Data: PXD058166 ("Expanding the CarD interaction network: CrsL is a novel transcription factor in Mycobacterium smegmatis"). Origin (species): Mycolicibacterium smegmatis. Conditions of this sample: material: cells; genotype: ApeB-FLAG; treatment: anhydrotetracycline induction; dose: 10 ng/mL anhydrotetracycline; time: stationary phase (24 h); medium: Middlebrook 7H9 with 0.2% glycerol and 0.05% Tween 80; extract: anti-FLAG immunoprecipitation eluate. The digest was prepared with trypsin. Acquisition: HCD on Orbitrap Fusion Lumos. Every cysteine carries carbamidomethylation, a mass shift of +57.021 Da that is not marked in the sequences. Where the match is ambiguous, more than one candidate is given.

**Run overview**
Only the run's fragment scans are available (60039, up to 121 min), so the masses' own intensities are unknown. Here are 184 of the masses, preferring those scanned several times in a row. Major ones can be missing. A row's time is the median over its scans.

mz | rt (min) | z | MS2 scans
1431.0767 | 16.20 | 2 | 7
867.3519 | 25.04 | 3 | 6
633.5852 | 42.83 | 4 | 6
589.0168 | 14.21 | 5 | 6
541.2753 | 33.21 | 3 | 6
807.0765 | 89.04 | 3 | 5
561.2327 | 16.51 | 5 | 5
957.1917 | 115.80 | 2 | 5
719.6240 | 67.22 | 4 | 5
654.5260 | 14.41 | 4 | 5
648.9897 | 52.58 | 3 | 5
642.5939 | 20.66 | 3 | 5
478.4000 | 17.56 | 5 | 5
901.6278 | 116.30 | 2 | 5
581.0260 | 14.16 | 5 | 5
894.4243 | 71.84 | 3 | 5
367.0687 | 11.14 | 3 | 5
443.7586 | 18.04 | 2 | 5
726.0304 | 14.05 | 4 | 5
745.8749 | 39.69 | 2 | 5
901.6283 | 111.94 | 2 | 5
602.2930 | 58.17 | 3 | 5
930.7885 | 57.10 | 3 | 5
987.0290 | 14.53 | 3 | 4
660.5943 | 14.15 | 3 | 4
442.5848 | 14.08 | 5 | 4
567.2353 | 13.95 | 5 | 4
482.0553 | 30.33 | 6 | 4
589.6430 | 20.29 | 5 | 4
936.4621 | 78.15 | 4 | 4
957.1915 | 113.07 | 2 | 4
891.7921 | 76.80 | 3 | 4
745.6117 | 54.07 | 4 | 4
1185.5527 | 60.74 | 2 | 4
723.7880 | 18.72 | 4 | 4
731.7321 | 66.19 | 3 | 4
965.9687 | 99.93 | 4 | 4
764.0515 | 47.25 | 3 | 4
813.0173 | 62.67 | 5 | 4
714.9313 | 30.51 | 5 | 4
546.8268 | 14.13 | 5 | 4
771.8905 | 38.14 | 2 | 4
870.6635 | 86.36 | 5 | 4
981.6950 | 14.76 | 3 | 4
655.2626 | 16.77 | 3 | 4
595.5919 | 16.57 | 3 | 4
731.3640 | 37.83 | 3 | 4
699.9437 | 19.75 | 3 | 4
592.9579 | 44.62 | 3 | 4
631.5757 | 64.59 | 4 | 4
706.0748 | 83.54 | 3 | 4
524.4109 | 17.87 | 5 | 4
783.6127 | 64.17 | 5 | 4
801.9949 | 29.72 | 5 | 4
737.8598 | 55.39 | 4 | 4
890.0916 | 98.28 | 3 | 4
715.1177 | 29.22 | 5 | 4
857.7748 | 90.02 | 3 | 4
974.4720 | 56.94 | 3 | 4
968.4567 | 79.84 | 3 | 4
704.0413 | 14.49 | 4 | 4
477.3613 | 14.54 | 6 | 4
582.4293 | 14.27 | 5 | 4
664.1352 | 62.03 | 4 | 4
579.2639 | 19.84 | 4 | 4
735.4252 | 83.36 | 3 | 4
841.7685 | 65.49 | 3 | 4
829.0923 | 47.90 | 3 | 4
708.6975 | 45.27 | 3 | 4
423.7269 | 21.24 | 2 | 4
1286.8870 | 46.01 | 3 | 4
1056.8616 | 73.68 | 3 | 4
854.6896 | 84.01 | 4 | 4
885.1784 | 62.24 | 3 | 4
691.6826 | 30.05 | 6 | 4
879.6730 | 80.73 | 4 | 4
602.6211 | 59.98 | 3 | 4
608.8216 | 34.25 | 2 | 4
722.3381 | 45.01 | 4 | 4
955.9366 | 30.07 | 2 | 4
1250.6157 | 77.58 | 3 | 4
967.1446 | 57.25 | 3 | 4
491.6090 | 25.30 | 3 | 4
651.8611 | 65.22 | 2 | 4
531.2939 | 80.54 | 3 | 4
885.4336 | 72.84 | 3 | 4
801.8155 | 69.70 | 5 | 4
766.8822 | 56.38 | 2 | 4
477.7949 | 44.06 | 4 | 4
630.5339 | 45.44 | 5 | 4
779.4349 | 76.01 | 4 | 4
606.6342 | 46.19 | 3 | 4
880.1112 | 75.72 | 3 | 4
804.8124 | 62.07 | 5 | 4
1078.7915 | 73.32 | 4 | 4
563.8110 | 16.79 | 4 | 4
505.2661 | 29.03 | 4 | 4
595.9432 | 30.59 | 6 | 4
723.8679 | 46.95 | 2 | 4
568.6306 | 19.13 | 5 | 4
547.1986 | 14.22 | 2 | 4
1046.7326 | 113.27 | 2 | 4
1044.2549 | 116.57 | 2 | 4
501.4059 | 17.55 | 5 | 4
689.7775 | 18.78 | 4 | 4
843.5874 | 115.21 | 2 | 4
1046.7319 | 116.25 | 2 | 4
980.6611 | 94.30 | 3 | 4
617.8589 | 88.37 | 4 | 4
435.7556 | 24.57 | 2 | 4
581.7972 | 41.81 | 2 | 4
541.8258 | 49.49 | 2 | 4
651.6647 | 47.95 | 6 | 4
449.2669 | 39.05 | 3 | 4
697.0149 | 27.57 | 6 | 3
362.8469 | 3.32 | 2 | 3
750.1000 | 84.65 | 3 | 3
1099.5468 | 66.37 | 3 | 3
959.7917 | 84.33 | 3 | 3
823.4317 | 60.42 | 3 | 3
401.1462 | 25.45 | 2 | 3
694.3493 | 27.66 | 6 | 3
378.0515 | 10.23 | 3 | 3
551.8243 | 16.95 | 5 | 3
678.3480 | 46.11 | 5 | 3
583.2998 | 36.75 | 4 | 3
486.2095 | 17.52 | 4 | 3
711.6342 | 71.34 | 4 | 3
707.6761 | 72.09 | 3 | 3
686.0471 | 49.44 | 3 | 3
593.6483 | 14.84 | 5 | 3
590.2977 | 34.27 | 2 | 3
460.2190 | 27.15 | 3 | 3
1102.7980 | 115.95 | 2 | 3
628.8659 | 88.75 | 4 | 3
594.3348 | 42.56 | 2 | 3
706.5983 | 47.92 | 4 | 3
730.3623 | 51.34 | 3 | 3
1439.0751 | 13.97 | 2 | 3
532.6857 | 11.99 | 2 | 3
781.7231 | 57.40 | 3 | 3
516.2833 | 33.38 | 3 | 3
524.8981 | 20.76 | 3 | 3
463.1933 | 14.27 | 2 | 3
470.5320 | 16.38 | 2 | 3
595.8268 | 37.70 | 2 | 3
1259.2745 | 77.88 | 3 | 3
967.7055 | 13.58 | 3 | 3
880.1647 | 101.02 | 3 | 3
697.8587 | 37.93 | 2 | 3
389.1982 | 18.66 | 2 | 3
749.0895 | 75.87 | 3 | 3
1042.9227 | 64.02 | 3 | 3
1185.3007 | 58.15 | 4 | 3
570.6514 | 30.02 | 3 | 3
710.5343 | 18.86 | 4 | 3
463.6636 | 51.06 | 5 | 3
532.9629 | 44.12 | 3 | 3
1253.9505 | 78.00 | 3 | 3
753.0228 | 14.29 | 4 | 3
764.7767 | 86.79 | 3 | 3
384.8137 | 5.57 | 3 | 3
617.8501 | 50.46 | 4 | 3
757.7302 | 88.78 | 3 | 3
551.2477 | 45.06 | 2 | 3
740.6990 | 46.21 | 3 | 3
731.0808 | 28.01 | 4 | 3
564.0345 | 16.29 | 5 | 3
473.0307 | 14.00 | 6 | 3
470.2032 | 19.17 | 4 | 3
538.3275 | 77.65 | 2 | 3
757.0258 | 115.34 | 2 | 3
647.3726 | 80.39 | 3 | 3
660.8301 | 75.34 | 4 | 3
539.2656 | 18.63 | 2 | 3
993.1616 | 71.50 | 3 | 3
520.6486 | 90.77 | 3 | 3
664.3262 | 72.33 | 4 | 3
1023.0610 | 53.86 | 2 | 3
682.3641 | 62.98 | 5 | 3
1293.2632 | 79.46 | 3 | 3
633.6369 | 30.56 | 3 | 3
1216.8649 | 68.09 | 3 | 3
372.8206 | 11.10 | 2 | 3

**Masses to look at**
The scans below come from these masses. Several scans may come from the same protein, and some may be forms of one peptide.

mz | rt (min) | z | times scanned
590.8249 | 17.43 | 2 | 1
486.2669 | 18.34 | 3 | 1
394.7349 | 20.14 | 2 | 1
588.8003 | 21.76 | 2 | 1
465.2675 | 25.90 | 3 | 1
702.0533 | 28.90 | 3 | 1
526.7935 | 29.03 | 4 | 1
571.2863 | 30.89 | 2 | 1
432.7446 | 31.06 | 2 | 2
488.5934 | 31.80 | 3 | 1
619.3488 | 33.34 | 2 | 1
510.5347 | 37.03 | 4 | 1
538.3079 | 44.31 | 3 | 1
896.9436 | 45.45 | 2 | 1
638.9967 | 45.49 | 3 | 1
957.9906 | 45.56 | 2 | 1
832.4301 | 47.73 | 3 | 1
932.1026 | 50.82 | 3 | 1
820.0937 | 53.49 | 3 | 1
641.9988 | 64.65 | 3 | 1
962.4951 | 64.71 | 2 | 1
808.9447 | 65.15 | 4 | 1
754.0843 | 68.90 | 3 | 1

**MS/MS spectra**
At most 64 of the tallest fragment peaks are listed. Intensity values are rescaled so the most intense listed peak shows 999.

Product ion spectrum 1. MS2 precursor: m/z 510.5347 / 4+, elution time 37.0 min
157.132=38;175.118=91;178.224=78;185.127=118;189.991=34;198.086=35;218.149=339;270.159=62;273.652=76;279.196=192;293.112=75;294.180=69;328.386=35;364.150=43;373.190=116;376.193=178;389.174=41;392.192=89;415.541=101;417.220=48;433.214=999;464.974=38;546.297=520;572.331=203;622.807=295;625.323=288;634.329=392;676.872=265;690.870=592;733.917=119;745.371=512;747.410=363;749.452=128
Candidate: RYRPGDPPLAGSLLIGGSGR
How sure: fairly confident, 90%
Source protein: 3-oxoacyl-acyl-carrier protein reductase FabG4 (fabG4, I7G1P3)
Annotation: internal-LA-CO = 157.132; y1 = 175.118; internal-LA = 185.127; y6^2 = 273.652; b6^2 = 373.190; y4 = 376.193; internal-YRP = 417.220; y5 = 433.214; y6 = 546.297; b12-H2O^2 = 625.323; b12^2 = 634.329; b13^2 = 690.870; b6 = 745.371; b14^2 = 747.410

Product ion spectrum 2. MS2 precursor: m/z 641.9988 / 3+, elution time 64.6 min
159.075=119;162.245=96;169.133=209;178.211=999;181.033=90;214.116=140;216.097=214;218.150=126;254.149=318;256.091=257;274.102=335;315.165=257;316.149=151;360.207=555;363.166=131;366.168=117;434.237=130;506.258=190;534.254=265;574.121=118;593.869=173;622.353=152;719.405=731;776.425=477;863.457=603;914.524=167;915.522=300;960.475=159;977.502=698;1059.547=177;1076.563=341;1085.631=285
Candidate: ASDLFSQVVNSGPGSFLAK
How sure: confident, 99%
Source protein: 3-oxoacyl-acyl-carrier protein reductase FabG4 (fabG4, I7G1P3)
Annotation: b2 = 159.075; internal-VN = 214.116; internal-SQ = 216.097; y2 = 218.150; b3-H2O = 256.091; b3 = 274.102; internal-SQV = 315.165; internal-SDL = 316.149; y7^2 = 360.207; internal-FSQ = 363.166; a5 = 506.258; b5 = 534.254; y6 = 622.353; y7 = 719.405; y8 = 776.425; y9 = 863.457; y10-NH3 = 960.475; y10 = 977.502; y11-NH3 = 1059.547; y11 = 1076.563

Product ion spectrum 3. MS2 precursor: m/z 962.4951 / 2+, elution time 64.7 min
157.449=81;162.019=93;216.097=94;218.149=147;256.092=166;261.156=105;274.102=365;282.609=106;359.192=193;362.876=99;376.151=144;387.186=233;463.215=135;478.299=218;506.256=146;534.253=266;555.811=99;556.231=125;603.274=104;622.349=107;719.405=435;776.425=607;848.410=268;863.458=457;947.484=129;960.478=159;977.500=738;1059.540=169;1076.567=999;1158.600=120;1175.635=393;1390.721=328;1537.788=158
Same neutral mass as scan 2, in a different charge state and at about the same time. Recurring here: scan 2's b5, y2, y6, y7, y8, y9, y10 and y11.
Candidate: ASDLFSQVVNSGPGSFLAK
How sure: confident, 99%
Source protein: 3-oxoacyl-acyl-carrier protein reductase FabG4 (fabG4, I7G1P3)
Annotation: internal-SQ = 216.097; y2 = 218.149; b3-H2O = 256.092; internal-LF = 261.156; b3 = 274.102; a4 = 359.192; b4 = 387.186; internal-SDLF = 463.215; y4 = 478.299; a5 = 506.256; b5 = 534.253; b6-H2O = 603.274; y6 = 622.349; y7 = 719.405; y8 = 776.425; b8 = 848.410; y9 = 863.458; b9 = 947.484; y10-NH3 = 960.478; y10 = 977.500; y11-NH3 = 1059.540; y11 = 1076.567; y12-NH3 = 1158.600; y12 = 1175.635; y14 = 1390.721; y15 = 1537.788

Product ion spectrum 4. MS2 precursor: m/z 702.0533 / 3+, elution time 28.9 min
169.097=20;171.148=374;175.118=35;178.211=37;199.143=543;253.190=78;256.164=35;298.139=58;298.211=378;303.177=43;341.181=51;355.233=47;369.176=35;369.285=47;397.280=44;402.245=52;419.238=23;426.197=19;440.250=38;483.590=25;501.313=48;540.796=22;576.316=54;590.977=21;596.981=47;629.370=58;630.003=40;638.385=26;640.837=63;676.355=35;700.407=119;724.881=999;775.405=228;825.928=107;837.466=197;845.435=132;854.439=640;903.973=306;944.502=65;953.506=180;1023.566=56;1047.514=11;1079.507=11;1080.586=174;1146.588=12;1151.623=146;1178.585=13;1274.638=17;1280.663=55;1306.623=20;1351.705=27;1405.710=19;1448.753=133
Candidate: VVVVGTTPAEAGSVHAQVVQR
How sure: confident, 99%
Source protein: 3-oxoacyl-acyl-carrier protein reductase FabG4 (fabG4, I7G1P3)
Annotation: internal-PA = 169.097; a2 = 171.148; y1 = 175.118; b2 = 199.143; internal-VVG = 256.164; internal-PAE = 298.139; b3 = 298.211; y2 = 303.177; internal-VVVG = 355.233; internal-PAEA = 369.176; a4 = 369.285; b4 = 397.280; y3 = 402.245; y7^2 = 419.238; internal-PAEAG = 426.197; y4 = 501.313; y10^2 = 540.796; y11^2 = 576.316; y5 = 629.370; b7-H2O = 638.385; y12^2 = 640.837; y13^2 = 676.355; y6 = 700.407; y14^2 = 724.881; y15^2 = 775.405; y16^2 = 825.928; y7 = 837.466; y17-H2O^2 = 845.435; y17^2 = 854.439; y18^2 = 903.973; y19-H2O^2 = 944.502; y19^2 = 953.506; y9 = 1023.566; y10 = 1080.586; y11 = 1151.623; y12 = 1280.663; y13 = 1351.705; y14 = 1448.753

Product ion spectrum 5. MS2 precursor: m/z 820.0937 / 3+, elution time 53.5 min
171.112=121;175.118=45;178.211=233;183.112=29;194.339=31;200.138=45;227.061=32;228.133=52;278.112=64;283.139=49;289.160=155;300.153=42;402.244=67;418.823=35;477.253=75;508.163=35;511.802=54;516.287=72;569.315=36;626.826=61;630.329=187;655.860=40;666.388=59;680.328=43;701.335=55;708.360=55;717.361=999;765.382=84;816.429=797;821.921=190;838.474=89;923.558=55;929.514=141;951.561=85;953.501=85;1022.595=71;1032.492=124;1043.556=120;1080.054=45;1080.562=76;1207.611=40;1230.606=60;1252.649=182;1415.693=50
Candidate: VAEPLRTALADDYNLVSNNIGGR
How sure: confident, 99%
Source protein: 3-oxoacyl-acyl-carrier protein reductase FabG4 (fabG4, I7G1P3)
Annotation: b2 = 171.112; y1 = 175.118; internal-NL-CO = 200.138; internal-NL = 228.133; internal-YN = 278.112; y3 = 289.160; b3 = 300.153; y4 = 402.244; internal-DDYN = 508.163; b10^2 = 511.802; y5 = 516.287; b11^2 = 569.315; b12^2 = 626.826; y6 = 630.329; b6 = 666.388; b13^2 = 708.360; y7 = 717.361; b14^2 = 765.382; y8 = 816.429; b15^2 = 821.921; b8 = 838.474; a9 = 923.558; y9 = 929.514; b9 = 951.561; b10 = 1022.595; y10 = 1043.556; y20^2 = 1080.054; y20^2 isotope = 1080.562; b12 = 1252.649

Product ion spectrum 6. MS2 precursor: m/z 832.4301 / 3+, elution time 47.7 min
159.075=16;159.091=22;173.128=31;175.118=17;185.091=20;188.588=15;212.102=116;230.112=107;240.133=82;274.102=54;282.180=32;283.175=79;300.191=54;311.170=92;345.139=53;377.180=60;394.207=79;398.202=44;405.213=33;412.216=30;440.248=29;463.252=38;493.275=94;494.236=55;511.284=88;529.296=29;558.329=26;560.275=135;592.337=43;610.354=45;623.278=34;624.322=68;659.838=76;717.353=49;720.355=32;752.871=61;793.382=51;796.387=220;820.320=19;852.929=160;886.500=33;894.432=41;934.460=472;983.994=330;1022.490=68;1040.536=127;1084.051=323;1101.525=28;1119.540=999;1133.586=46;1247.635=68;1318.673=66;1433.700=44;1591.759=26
Candidate: GATVSLVYLSADAKPGATGLESTMR
How sure: confident, 99%
Source protein: 3-oxoacyl-acyl-carrier protein reductase FabG4 (fabG4, I7G1P3)
Annotation: internal-SA = 159.075; y1 = 175.118; b3-H2O = 212.102; b3 = 230.112; internal-SAD = 274.102; internal-VSL-H2O = 282.180; internal-KPG = 283.175; internal-VSL = 300.191; b4-H2O = 311.170; internal-SADA = 345.139; b5-H2O = 398.202; internal-DAKP = 412.216; internal-SLVY = 463.252; y4 = 494.236; b6-H2O = 511.284; b6 = 529.296; y11^2 = 560.275; b7-H2O = 610.354; y5 = 623.278; y12^2 = 624.322; y13^2 = 659.838; y14^2 = 717.353; y15^2 = 752.871; y7 = 793.382; y16^2 = 796.387; y17^2 = 852.929; b9-H2O = 886.500; y8 = 894.432; y18^2 = 934.460; y19^2 = 983.994; y10 = 1022.490; y20^2 = 1040.536; y21^2 = 1084.051; y11-H2O = 1101.525; y11 = 1119.540; y22^2 = 1133.586; y12 = 1247.635; y13 = 1318.673; y14 = 1433.700; y16 = 1591.759

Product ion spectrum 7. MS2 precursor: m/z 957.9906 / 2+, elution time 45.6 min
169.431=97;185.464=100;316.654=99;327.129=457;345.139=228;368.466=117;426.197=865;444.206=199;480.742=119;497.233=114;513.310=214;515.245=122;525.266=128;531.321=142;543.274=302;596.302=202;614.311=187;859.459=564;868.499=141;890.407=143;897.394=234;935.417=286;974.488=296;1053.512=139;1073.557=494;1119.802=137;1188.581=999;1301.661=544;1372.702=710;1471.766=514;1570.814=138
Candidate: DGATVVAIDVDGAAEDLKR
How sure: confident, 99%
Source protein: 3-oxoacyl-acyl-carrier protein reductase FabG4 (fabG4, I7G1P3)
Annotation: b4-H2O = 327.129; b4 = 345.139; b5-H2O = 426.197; b5 = 444.206; y4-H2O = 513.310; b6-H2O = 525.266; y4 = 531.321; b6 = 543.274; b7-H2O = 596.302; b7 = 614.311; y8 = 859.459; y9 = 974.488; y10 = 1073.557; y11 = 1188.581; y12 = 1301.661; y13 = 1372.702; y14 = 1471.766

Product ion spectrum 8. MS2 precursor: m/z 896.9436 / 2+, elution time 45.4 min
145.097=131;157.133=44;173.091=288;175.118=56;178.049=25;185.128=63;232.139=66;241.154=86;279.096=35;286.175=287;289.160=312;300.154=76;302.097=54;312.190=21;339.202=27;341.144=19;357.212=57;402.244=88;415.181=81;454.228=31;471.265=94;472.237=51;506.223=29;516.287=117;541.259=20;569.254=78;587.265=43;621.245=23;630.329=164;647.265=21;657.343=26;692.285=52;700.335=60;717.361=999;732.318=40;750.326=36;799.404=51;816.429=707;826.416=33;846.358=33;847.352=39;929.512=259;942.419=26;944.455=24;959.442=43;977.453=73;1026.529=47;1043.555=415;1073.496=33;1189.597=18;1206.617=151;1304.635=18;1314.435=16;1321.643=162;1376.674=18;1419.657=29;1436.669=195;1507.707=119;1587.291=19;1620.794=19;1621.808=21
Relative to scan 5, the neutral mass is about 665.39 Da lighter. Recurring here: that scan's y3, y4, y5, y6, y7, y8, y9 and y10. Shifted by that mass: scan 5's b8 to 173.091 (b2 here), b9 to 286.175 (b3 here), b10 to 357.212 (b4 here), b12 to 587.265 (b6 here).
Candidate: TALADDYNLVSNNIGGR
How sure: confident, 99%
Source protein: 3-oxoacyl-acyl-carrier protein reductase FabG4 (fabG4, I7G1P3)
Annotation: a2 = 145.097; internal-AL-CO = 157.133; b2 = 173.091; y1 = 175.118; internal-AL = 185.128; y2 = 232.139; internal-DY = 279.096; b3 = 286.175; y3 = 289.160; internal-LAD = 300.154; internal-ADD = 302.097; b4-H2O = 339.202; b4 = 357.212; y4 = 402.244; internal-LADD = 415.181; b5-H2O = 454.228; b5 = 472.237; internal-DYNL = 506.223; y5 = 516.287; b6-H2O = 569.254; b6 = 587.265; y6 = 630.329; y7-NH3 = 700.335; y7 = 717.361; b7-H2O = 732.318; b7 = 750.326; y8-NH3 = 799.404; y8 = 816.429; b8-H2O = 846.358; y9 = 929.512; b9-H2O = 959.442; b9 = 977.453; y10-NH3 = 1026.529; y10 = 1043.555; y11-NH3 = 1189.597; y11 = 1206.617; y12 = 1321.643; y13 = 1436.669; y14 = 1507.707; y15 = 1620.794; y15 isotope = 1621.808

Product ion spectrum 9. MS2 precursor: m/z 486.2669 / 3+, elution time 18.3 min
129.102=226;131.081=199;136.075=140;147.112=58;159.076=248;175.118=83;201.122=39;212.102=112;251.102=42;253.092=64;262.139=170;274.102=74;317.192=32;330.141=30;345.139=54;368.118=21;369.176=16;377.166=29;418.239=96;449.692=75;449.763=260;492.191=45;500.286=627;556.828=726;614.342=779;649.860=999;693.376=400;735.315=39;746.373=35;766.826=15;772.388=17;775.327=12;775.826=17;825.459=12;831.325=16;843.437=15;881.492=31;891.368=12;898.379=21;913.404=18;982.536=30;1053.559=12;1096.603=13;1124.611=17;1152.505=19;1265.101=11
Candidate: ASADLTGRAPVTAAR
How sure: confident, 99%
Source protein: non-specific serine/threonine protein kinase (pknA, I7F4E4)
Annotation: a2 = 131.081; b2 = 159.076; y1 = 175.118; internal-VT = 201.122; b3-H2O = 212.102; internal-SAD = 274.102; y3 = 317.192; b4 = 345.139; y4 = 418.239; y9^2 = 449.763; y10^2 = 500.286; y11^2 = 556.828; y12^2 = 614.342; y13^2 = 649.860; y14^2 = 693.376; b8 = 772.388; y9-NH3 = 881.492; y10-NH3 = 982.536

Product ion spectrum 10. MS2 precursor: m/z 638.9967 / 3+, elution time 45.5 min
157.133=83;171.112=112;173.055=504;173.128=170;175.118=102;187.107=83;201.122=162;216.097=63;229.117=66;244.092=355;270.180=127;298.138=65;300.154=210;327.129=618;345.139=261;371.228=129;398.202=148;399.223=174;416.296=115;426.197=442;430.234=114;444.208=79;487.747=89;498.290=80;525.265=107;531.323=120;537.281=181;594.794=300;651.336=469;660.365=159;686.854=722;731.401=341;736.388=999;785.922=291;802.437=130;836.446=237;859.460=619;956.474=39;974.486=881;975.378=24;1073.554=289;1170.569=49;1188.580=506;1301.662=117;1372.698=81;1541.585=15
The same neutral mass as scan 7, at another charge and at about the same time. Shared peaks include scan 7's b5, y4, y8, y9, y10, y11, y12 and y13.
Candidate: DGATVVAIDVDGAAEDLKR
How sure: confident, 99%
Source protein: 3-oxoacyl-acyl-carrier protein reductase FabG4 (fabG4, I7G1P3)
Annotation: internal-VA = 171.112; b2 = 173.055; internal-TV-CO = 173.128; y1 = 175.118; internal-TV = 201.122; a3 = 216.097; internal-ID = 229.117; b3 = 244.092; internal-VVA = 270.180; internal-AID = 300.154; b4-H2O = 327.129; b4 = 345.139; internal-ATVV = 371.228; internal-VAID = 399.223; y3 = 416.296; b5-H2O = 426.197; y8^2 = 430.234; b5 = 444.208; y9^2 = 487.747; b6-H2O = 525.265; y4 = 531.323; y10^2 = 537.281; y11^2 = 594.794; y12^2 = 651.336; y5 = 660.365; y13^2 = 686.854; y6 = 731.401; y14^2 = 736.388; y15^2 = 785.922; y7 = 802.437; y16^2 = 836.446; y8 = 859.460; y9-H2O = 956.474; y9 = 974.486; y10 = 1073.554; y11-H2O = 1170.569; y11 = 1188.580; y12 = 1301.662; y13 = 1372.698

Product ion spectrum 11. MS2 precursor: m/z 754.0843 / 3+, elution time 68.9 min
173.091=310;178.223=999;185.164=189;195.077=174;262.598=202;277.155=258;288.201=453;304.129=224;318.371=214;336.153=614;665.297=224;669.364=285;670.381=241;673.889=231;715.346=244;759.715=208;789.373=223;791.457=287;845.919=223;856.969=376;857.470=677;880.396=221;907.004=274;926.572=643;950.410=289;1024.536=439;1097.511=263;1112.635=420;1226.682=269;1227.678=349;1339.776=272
Candidate: TAYLVMELINGEPLNSVLKR
How sure: fairly confident, 90%
Source protein: non-specific serine/threonine protein kinase (pknA, I7F4E4)
Annotation: b2 = 173.091; b3 = 336.153; y12^2 = 670.381; y14^2 = 791.457; y15^2 = 856.969; y15^2 isotope = 857.470; y8 = 926.572; y10 = 1112.635; y11 = 1226.682; y11 isotope = 1227.678; y12 = 1339.776

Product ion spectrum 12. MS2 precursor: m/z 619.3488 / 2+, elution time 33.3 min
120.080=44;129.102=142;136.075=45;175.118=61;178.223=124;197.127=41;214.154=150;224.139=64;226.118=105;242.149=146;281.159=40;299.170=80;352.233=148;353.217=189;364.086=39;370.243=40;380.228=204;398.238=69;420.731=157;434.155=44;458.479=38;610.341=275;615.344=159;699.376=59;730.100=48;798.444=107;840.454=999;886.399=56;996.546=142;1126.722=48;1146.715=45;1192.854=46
Candidate: QLGVPQPETLR
How sure: confident, 99%
Source protein: 3-oxoacyl-acyl-carrier protein reductase FabG4 (fabG4, I7G1P3)
Annotation: y1 = 175.118; internal-VP = 197.127; a2 = 214.154; b2-H2O = 224.139; internal-PQ = 226.118; b2 = 242.149; b3-H2O = 281.159; b3 = 299.170; a4 = 370.243; b4-H2O = 380.228; b4 = 398.238; y7^2 = 420.731; precursor-H2O^2 = 610.341; y5 = 615.344; y7 = 840.454; y9 = 996.546

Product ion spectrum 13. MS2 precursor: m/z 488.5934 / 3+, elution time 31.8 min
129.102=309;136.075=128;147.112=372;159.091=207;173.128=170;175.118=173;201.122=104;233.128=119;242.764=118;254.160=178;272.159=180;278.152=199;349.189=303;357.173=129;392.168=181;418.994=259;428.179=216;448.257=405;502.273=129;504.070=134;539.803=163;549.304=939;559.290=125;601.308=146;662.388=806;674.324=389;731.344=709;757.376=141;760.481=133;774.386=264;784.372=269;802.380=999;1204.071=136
Candidate: RPFTGDGALTVAMK
How sure: confident, 99%
Source protein: non-specific serine/threonine protein kinase (pknA, I7F4E4)
Annotation: y1-H2O = 129.102; y1 = 147.112; internal-TV-CO = 173.128; internal-TV = 201.122; b2 = 254.160; internal-TVA = 272.159; y2 = 278.152; y3 = 349.189; b7-H2O^2 = 357.173; y4 = 448.257; b4 = 502.273; y5 = 549.304; y6 = 662.388; b6 = 674.324; b7 = 731.344; a8 = 774.386; b8-H2O = 784.372; b8 = 802.380

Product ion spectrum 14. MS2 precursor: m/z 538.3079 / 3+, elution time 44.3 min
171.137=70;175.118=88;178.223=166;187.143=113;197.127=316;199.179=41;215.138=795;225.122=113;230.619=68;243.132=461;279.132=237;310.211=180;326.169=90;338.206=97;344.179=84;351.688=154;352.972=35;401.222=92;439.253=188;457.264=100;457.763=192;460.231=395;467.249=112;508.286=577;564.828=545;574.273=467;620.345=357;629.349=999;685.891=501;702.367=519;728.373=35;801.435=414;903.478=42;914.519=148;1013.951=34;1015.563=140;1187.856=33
Candidate: ELIEITLVKNPGMR
How sure: confident, 99%
Source protein: non-specific serine/threonine protein kinase (pknA, I7F4E4)
Annotation: y1 = 175.118; a2 = 215.138; b2-H2O = 225.122; y4^2 = 230.619; b2 = 243.132; internal-EIT-H2O = 326.169; b3-H2O = 338.206; internal-EIT = 344.179; y6^2 = 351.688; y7^2 = 401.222; internal-IEIT = 457.264; y8^2 = 457.763; y4 = 460.231; b4-H2O = 467.249; y9^2 = 508.286; y10^2 = 564.828; y5 = 574.273; y11-H2O^2 = 620.345; y11^2 = 629.349; y12^2 = 685.891; y6 = 702.367; y7 = 801.435; y8 = 914.519; y9 = 1015.563

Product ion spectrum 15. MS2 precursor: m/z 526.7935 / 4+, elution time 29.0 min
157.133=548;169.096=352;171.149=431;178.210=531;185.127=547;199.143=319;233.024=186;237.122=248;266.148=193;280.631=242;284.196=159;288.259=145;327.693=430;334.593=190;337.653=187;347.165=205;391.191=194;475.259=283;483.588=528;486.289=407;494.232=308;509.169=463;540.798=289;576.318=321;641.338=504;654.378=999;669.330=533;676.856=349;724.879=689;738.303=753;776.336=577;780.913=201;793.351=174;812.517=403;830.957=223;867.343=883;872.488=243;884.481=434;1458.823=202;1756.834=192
The same neutral mass as scan 4, in a different charge state and at about the same time. The peaks in common include scan 4's b2, y10^2, y11^2 and y14^2.
Candidate: VVVVGTTPAEAGSVHAQVVQR
How sure: tentative, 60%
Source protein: 3-oxoacyl-acyl-carrier protein reductase FabG4 (fabG4, I7G1P3), if the peptide is right
Annotation: a2 = 171.149; b2 = 199.143; y14^3 = 483.588; y10^2 = 540.798; y11^2 = 576.318; y14^2 = 724.879

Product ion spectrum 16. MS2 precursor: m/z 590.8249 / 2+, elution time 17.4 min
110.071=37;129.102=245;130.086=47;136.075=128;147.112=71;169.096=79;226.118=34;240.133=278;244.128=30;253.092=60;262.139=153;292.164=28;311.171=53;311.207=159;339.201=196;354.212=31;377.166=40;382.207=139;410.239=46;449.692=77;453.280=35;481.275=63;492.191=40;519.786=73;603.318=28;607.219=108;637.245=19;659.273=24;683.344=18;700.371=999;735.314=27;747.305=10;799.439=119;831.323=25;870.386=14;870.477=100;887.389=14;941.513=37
Candidate: AAPAAVPSAAQAR
How sure: confident, 99%
Source protein: non-specific serine/threonine protein kinase (pknA, I7F4E4)
Annotation: internal-AP = 169.096; b3 = 240.133; b4 = 311.171; internal-PAAV = 339.201; a5 = 354.212; b5 = 382.207; a6 = 453.280; b6 = 481.275; y11^2 = 519.786; y6 = 603.318; y7-NH3 = 683.344; y7 = 700.371; y8 = 799.439; y9 = 870.477; y10 = 941.513

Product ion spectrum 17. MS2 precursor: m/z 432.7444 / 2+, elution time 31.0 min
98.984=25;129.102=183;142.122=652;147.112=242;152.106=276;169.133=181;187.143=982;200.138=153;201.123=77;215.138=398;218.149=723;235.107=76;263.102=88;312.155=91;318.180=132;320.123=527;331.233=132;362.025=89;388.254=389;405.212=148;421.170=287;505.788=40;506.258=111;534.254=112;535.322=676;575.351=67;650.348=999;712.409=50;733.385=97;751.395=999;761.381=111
Candidate: LTDFGIAK
How sure: confident, 99%
Source protein: non-specific serine/threonine protein kinase (pknA, I7F4E4)
Annotation: y1-H2O = 129.102; y1 = 147.112; a2 = 187.143; y2-H2O = 200.138; y2-NH3 = 201.123; b2 = 215.138; y2 = 218.149; internal-DF-CO = 235.107; internal-DF = 263.102; b3-H2O = 312.155; internal-FGI = 318.180; internal-DFG = 320.123; y3 = 331.233; y4 = 388.254; internal-TDFG = 421.170; a5 = 506.258; b5 = 534.254; y5 = 535.322; y6 = 650.348; y7-H2O = 733.385; y7 = 751.395

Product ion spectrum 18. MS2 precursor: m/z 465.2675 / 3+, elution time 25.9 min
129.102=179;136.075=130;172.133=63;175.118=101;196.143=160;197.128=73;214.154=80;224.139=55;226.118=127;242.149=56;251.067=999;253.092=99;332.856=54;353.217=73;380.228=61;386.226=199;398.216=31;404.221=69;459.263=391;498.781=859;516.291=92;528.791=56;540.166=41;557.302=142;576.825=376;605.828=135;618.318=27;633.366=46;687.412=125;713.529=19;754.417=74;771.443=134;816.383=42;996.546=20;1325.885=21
Compared with scan 12, the neutral mass is about 156.10 Da heavier. Recurring here: that scan's b2 and y1. Shifted by that mass, divided by the ion's charge: scan 12's y5 to 771.443 (y6 here), y7 to 996.546 (y8 here), y7^2 to 498.781 (y8^2 here).
Candidate: QLGVPQPETLRR
How sure: fairly confident, 90%
Source protein: 3-oxoacyl-acyl-carrier protein reductase FabG4 (fabG4, I7G1P3)
Annotation: y1 = 175.118; internal-VP = 197.128; a2 = 214.154; b2-H2O = 224.139; internal-PQ = 226.118; b2 = 242.149; b4-H2O = 380.228; y6^2 = 386.226; precursor-H2O^3 = 459.263; y8^2 = 498.781; y10^2 = 576.825; y11^2 = 633.366; y6-NH3 = 754.417; y6 = 771.443; y8 = 996.546

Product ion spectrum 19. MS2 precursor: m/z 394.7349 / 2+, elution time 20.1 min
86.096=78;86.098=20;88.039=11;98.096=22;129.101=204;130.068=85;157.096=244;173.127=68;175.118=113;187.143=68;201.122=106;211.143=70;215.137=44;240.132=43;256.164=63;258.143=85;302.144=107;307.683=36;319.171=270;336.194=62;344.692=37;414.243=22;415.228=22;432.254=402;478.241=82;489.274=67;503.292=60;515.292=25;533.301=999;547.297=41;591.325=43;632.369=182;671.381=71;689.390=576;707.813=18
Candidate: VGVTLSGR
How sure: confident, 99%
Source protein: non-specific serine/threonine protein kinase (pknA, I7F4E4)
Annotation: L/I immonium = 86.096; a2 = 129.101; b2 = 157.096; internal-VT-CO = 173.127; y1 = 175.118; internal-TL-CO = 187.143; internal-VT = 201.122; internal-TL = 215.137; internal-GVT-H2O = 240.132; b3 = 256.164; internal-GVT = 258.143; y3-NH3 = 302.144; y6-H2O^2 = 307.683; y3 = 319.171; y7-H2O^2 = 336.194; y4-H2O = 414.243; y4-NH3 = 415.228; y4 = 432.254; y5-H2O = 515.292; y5 = 533.301; y6 = 632.369; y7-H2O = 671.381; y7 = 689.390

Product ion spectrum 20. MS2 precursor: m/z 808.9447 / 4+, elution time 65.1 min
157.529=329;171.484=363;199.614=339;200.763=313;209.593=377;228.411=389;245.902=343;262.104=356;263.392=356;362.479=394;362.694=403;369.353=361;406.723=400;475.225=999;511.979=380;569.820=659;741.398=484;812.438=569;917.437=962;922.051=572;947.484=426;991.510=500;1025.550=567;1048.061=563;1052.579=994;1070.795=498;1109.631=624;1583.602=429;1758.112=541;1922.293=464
Candidate: RWDAVIAVNLLAPQRLTEGLVGNGTIGEGGR
How sure: fairly confident, 90%
Source protein: 3-oxoacyl-acyl-carrier protein reductase FabG4 (fabG4, I7G1P3)
Annotation: b6-NH3^2 = 362.694; b7^2 = 406.723; y5 = 475.225; b10^2 = 569.820; b6 = 741.398; b7 = 812.438; y10 = 917.437; y19-NH3^2 = 947.484; y20^2 = 991.510; b9 = 1025.550; y21^2 = 1048.061; b19^2 = 1052.579

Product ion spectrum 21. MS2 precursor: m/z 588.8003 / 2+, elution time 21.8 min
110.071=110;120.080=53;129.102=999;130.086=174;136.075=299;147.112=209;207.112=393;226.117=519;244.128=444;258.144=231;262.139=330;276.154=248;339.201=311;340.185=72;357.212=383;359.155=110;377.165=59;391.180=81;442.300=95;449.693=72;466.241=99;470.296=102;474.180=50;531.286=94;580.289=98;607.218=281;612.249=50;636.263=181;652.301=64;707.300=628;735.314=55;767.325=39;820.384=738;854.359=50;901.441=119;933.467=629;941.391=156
Candidate: DKLLANMDEK
How sure: confident, 99%
Source protein: 3-oxoacyl-acyl-carrier protein reductase FabG4 (fabG4, I7G1P3)
Annotation: y1-H2O = 129.102; y1-NH3 = 130.086; y1 = 147.112; b2-H2O = 226.117; b2 = 244.128; y2-H2O = 258.144; y2 = 276.154; b3-H2O = 339.201; b3-NH3 = 340.185; b3 = 357.212; y3 = 391.180; a4 = 442.300; b4 = 470.296; y9^2 = 531.286; precursor-NH3^2 = 580.289; y5 = 636.263; y6 = 707.300; y7 = 820.384; b8 = 901.441; y8 = 933.467

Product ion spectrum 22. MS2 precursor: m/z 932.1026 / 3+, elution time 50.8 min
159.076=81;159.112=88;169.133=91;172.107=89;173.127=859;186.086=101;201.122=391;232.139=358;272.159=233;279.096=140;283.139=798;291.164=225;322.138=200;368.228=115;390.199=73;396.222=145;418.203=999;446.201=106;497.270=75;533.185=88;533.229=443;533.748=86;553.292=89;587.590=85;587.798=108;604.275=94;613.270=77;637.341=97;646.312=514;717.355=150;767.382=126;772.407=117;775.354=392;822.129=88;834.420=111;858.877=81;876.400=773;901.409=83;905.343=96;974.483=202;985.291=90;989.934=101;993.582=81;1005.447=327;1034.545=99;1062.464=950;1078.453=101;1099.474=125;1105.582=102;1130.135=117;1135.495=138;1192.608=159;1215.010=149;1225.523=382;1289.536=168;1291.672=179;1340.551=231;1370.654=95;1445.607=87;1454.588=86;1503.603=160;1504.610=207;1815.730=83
Candidate: TVAMLNHPGIASVYDYGETELDGEGR
How sure: confident, 99%
Source protein: non-specific serine/threonine protein kinase (pknA, I7F4E4)
Annotation: internal-AS = 159.076; a2 = 173.127; b2 = 201.122; y2 = 232.139; b3 = 272.159; internal-YD = 279.096; y4 = 418.203; y5 = 533.229; b11^2 = 553.292; b12-H2O^2 = 587.798; y11^2 = 613.270; b13-H2O^2 = 637.341; y6 = 646.312; b7 = 767.382; y7 = 775.354; y8 = 876.400; y9 = 1005.447; b10 = 1034.545; y10 = 1062.464; b11 = 1105.582; b12 = 1192.608; y11 = 1225.523; b13 = 1291.672; y12 = 1340.551; y13 = 1503.603; y13 isotope = 1504.610

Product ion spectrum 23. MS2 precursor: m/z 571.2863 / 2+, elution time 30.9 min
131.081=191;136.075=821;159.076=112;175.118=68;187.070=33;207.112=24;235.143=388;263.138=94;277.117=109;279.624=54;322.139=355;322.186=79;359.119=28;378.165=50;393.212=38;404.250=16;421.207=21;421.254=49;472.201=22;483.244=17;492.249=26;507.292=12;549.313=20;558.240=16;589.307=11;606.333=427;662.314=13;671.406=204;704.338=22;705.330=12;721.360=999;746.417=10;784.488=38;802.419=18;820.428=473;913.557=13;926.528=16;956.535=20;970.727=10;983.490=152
Candidate: SAYVDGQVFR
How sure: confident, 99%
Source protein: 3-oxoacyl-acyl-carrier protein reductase FabG4 (fabG4, I7G1P3)
Annotation: a2 = 131.081; Y immonium = 136.075; b2 = 159.076; y1 = 175.118; internal-YV-CO = 235.143; internal-YV = 263.138; b3 = 322.139; y2 = 322.186; internal-YVD = 378.165; a4 = 393.212; b4 = 421.207; y3 = 421.254; y8-H2O^2 = 483.244; y8^2 = 492.249; y4 = 549.313; y5-NH3 = 589.307; y5 = 606.333; y6-NH3 = 704.338; y6 = 721.360; y7-H2O = 802.419; y7 = 820.428; y8 = 983.490

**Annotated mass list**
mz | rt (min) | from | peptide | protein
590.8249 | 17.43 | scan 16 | AAPAAVPSAAQAR | pknA
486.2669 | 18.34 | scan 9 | ASADLTGRAPVTAAR | pknA
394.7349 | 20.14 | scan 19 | VGVTLSGR | pknA
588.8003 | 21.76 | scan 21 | DKLLANMDEK | fabG4
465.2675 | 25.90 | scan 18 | QLGVPQPETLRR | fabG4
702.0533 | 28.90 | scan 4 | VVVVGTTPAEAGSVHAQVVQR | fabG4
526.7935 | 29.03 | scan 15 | VVVVGTTPAEAGSVHAQVVQR (uncertain) | fabG4, if the peptide is right
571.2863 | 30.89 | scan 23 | SAYVDGQVFR | fabG4
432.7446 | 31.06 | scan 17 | LTDFGIAK | pknA
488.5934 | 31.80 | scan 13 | RPFTGDGALTVAMK | pknA
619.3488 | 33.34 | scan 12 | QLGVPQPETLR | fabG4
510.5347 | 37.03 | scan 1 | RYRPGDPPLAGSLLIGGSGR | fabG4
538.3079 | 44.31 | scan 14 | ELIEITLVKNPGMR | pknA
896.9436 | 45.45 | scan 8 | TALADDYNLVSNNIGGR | fabG4
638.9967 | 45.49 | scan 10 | DGATVVAIDVDGAAEDLKR | fabG4
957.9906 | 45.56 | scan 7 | DGATVVAIDVDGAAEDLKR | fabG4
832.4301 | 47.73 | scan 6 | GATVSLVYLSADAKPGATGLESTMR | fabG4
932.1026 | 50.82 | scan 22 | TVAMLNHPGIASVYDYGETELDGEGR | pknA
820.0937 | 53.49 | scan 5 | VAEPLRTALADDYNLVSNNIGGR | fabG4
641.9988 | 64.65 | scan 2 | ASDLFSQVVNSGPGSFLAK | fabG4
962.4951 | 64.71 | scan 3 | ASDLFSQVVNSGPGSFLAK | fabG4
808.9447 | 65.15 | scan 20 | RWDAVIAVNLLAPQRLTEGLVGNGTIGEGGR | fabG4
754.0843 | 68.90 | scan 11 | TAYLVMELINGEPLNSVLKR | pknA

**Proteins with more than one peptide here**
- Scans 1, 2, 3, 4, 5, 6, 7, 8, 10, 12, 18, 20, 21 and 23: 12 peptides of 3-oxoacyl-acyl-carrier protein reductase FabG4 (fabG4, I7G1P3). These scans cover residues 2-74, 115-135, 151-175, 182-191, 232-250 and 297-337 of its 450 residues. Scan 15 may belong here too.
- Scans 9, 11, 13, 14, 16, 17, 19 and 22: 8 peptides of non-specific serine/threonine protein kinase (pknA, I7F4E4). These scans cover residues 5-12, 64-109, 157-164, 215-228, 247-260 and 292-319 of its 419 residues.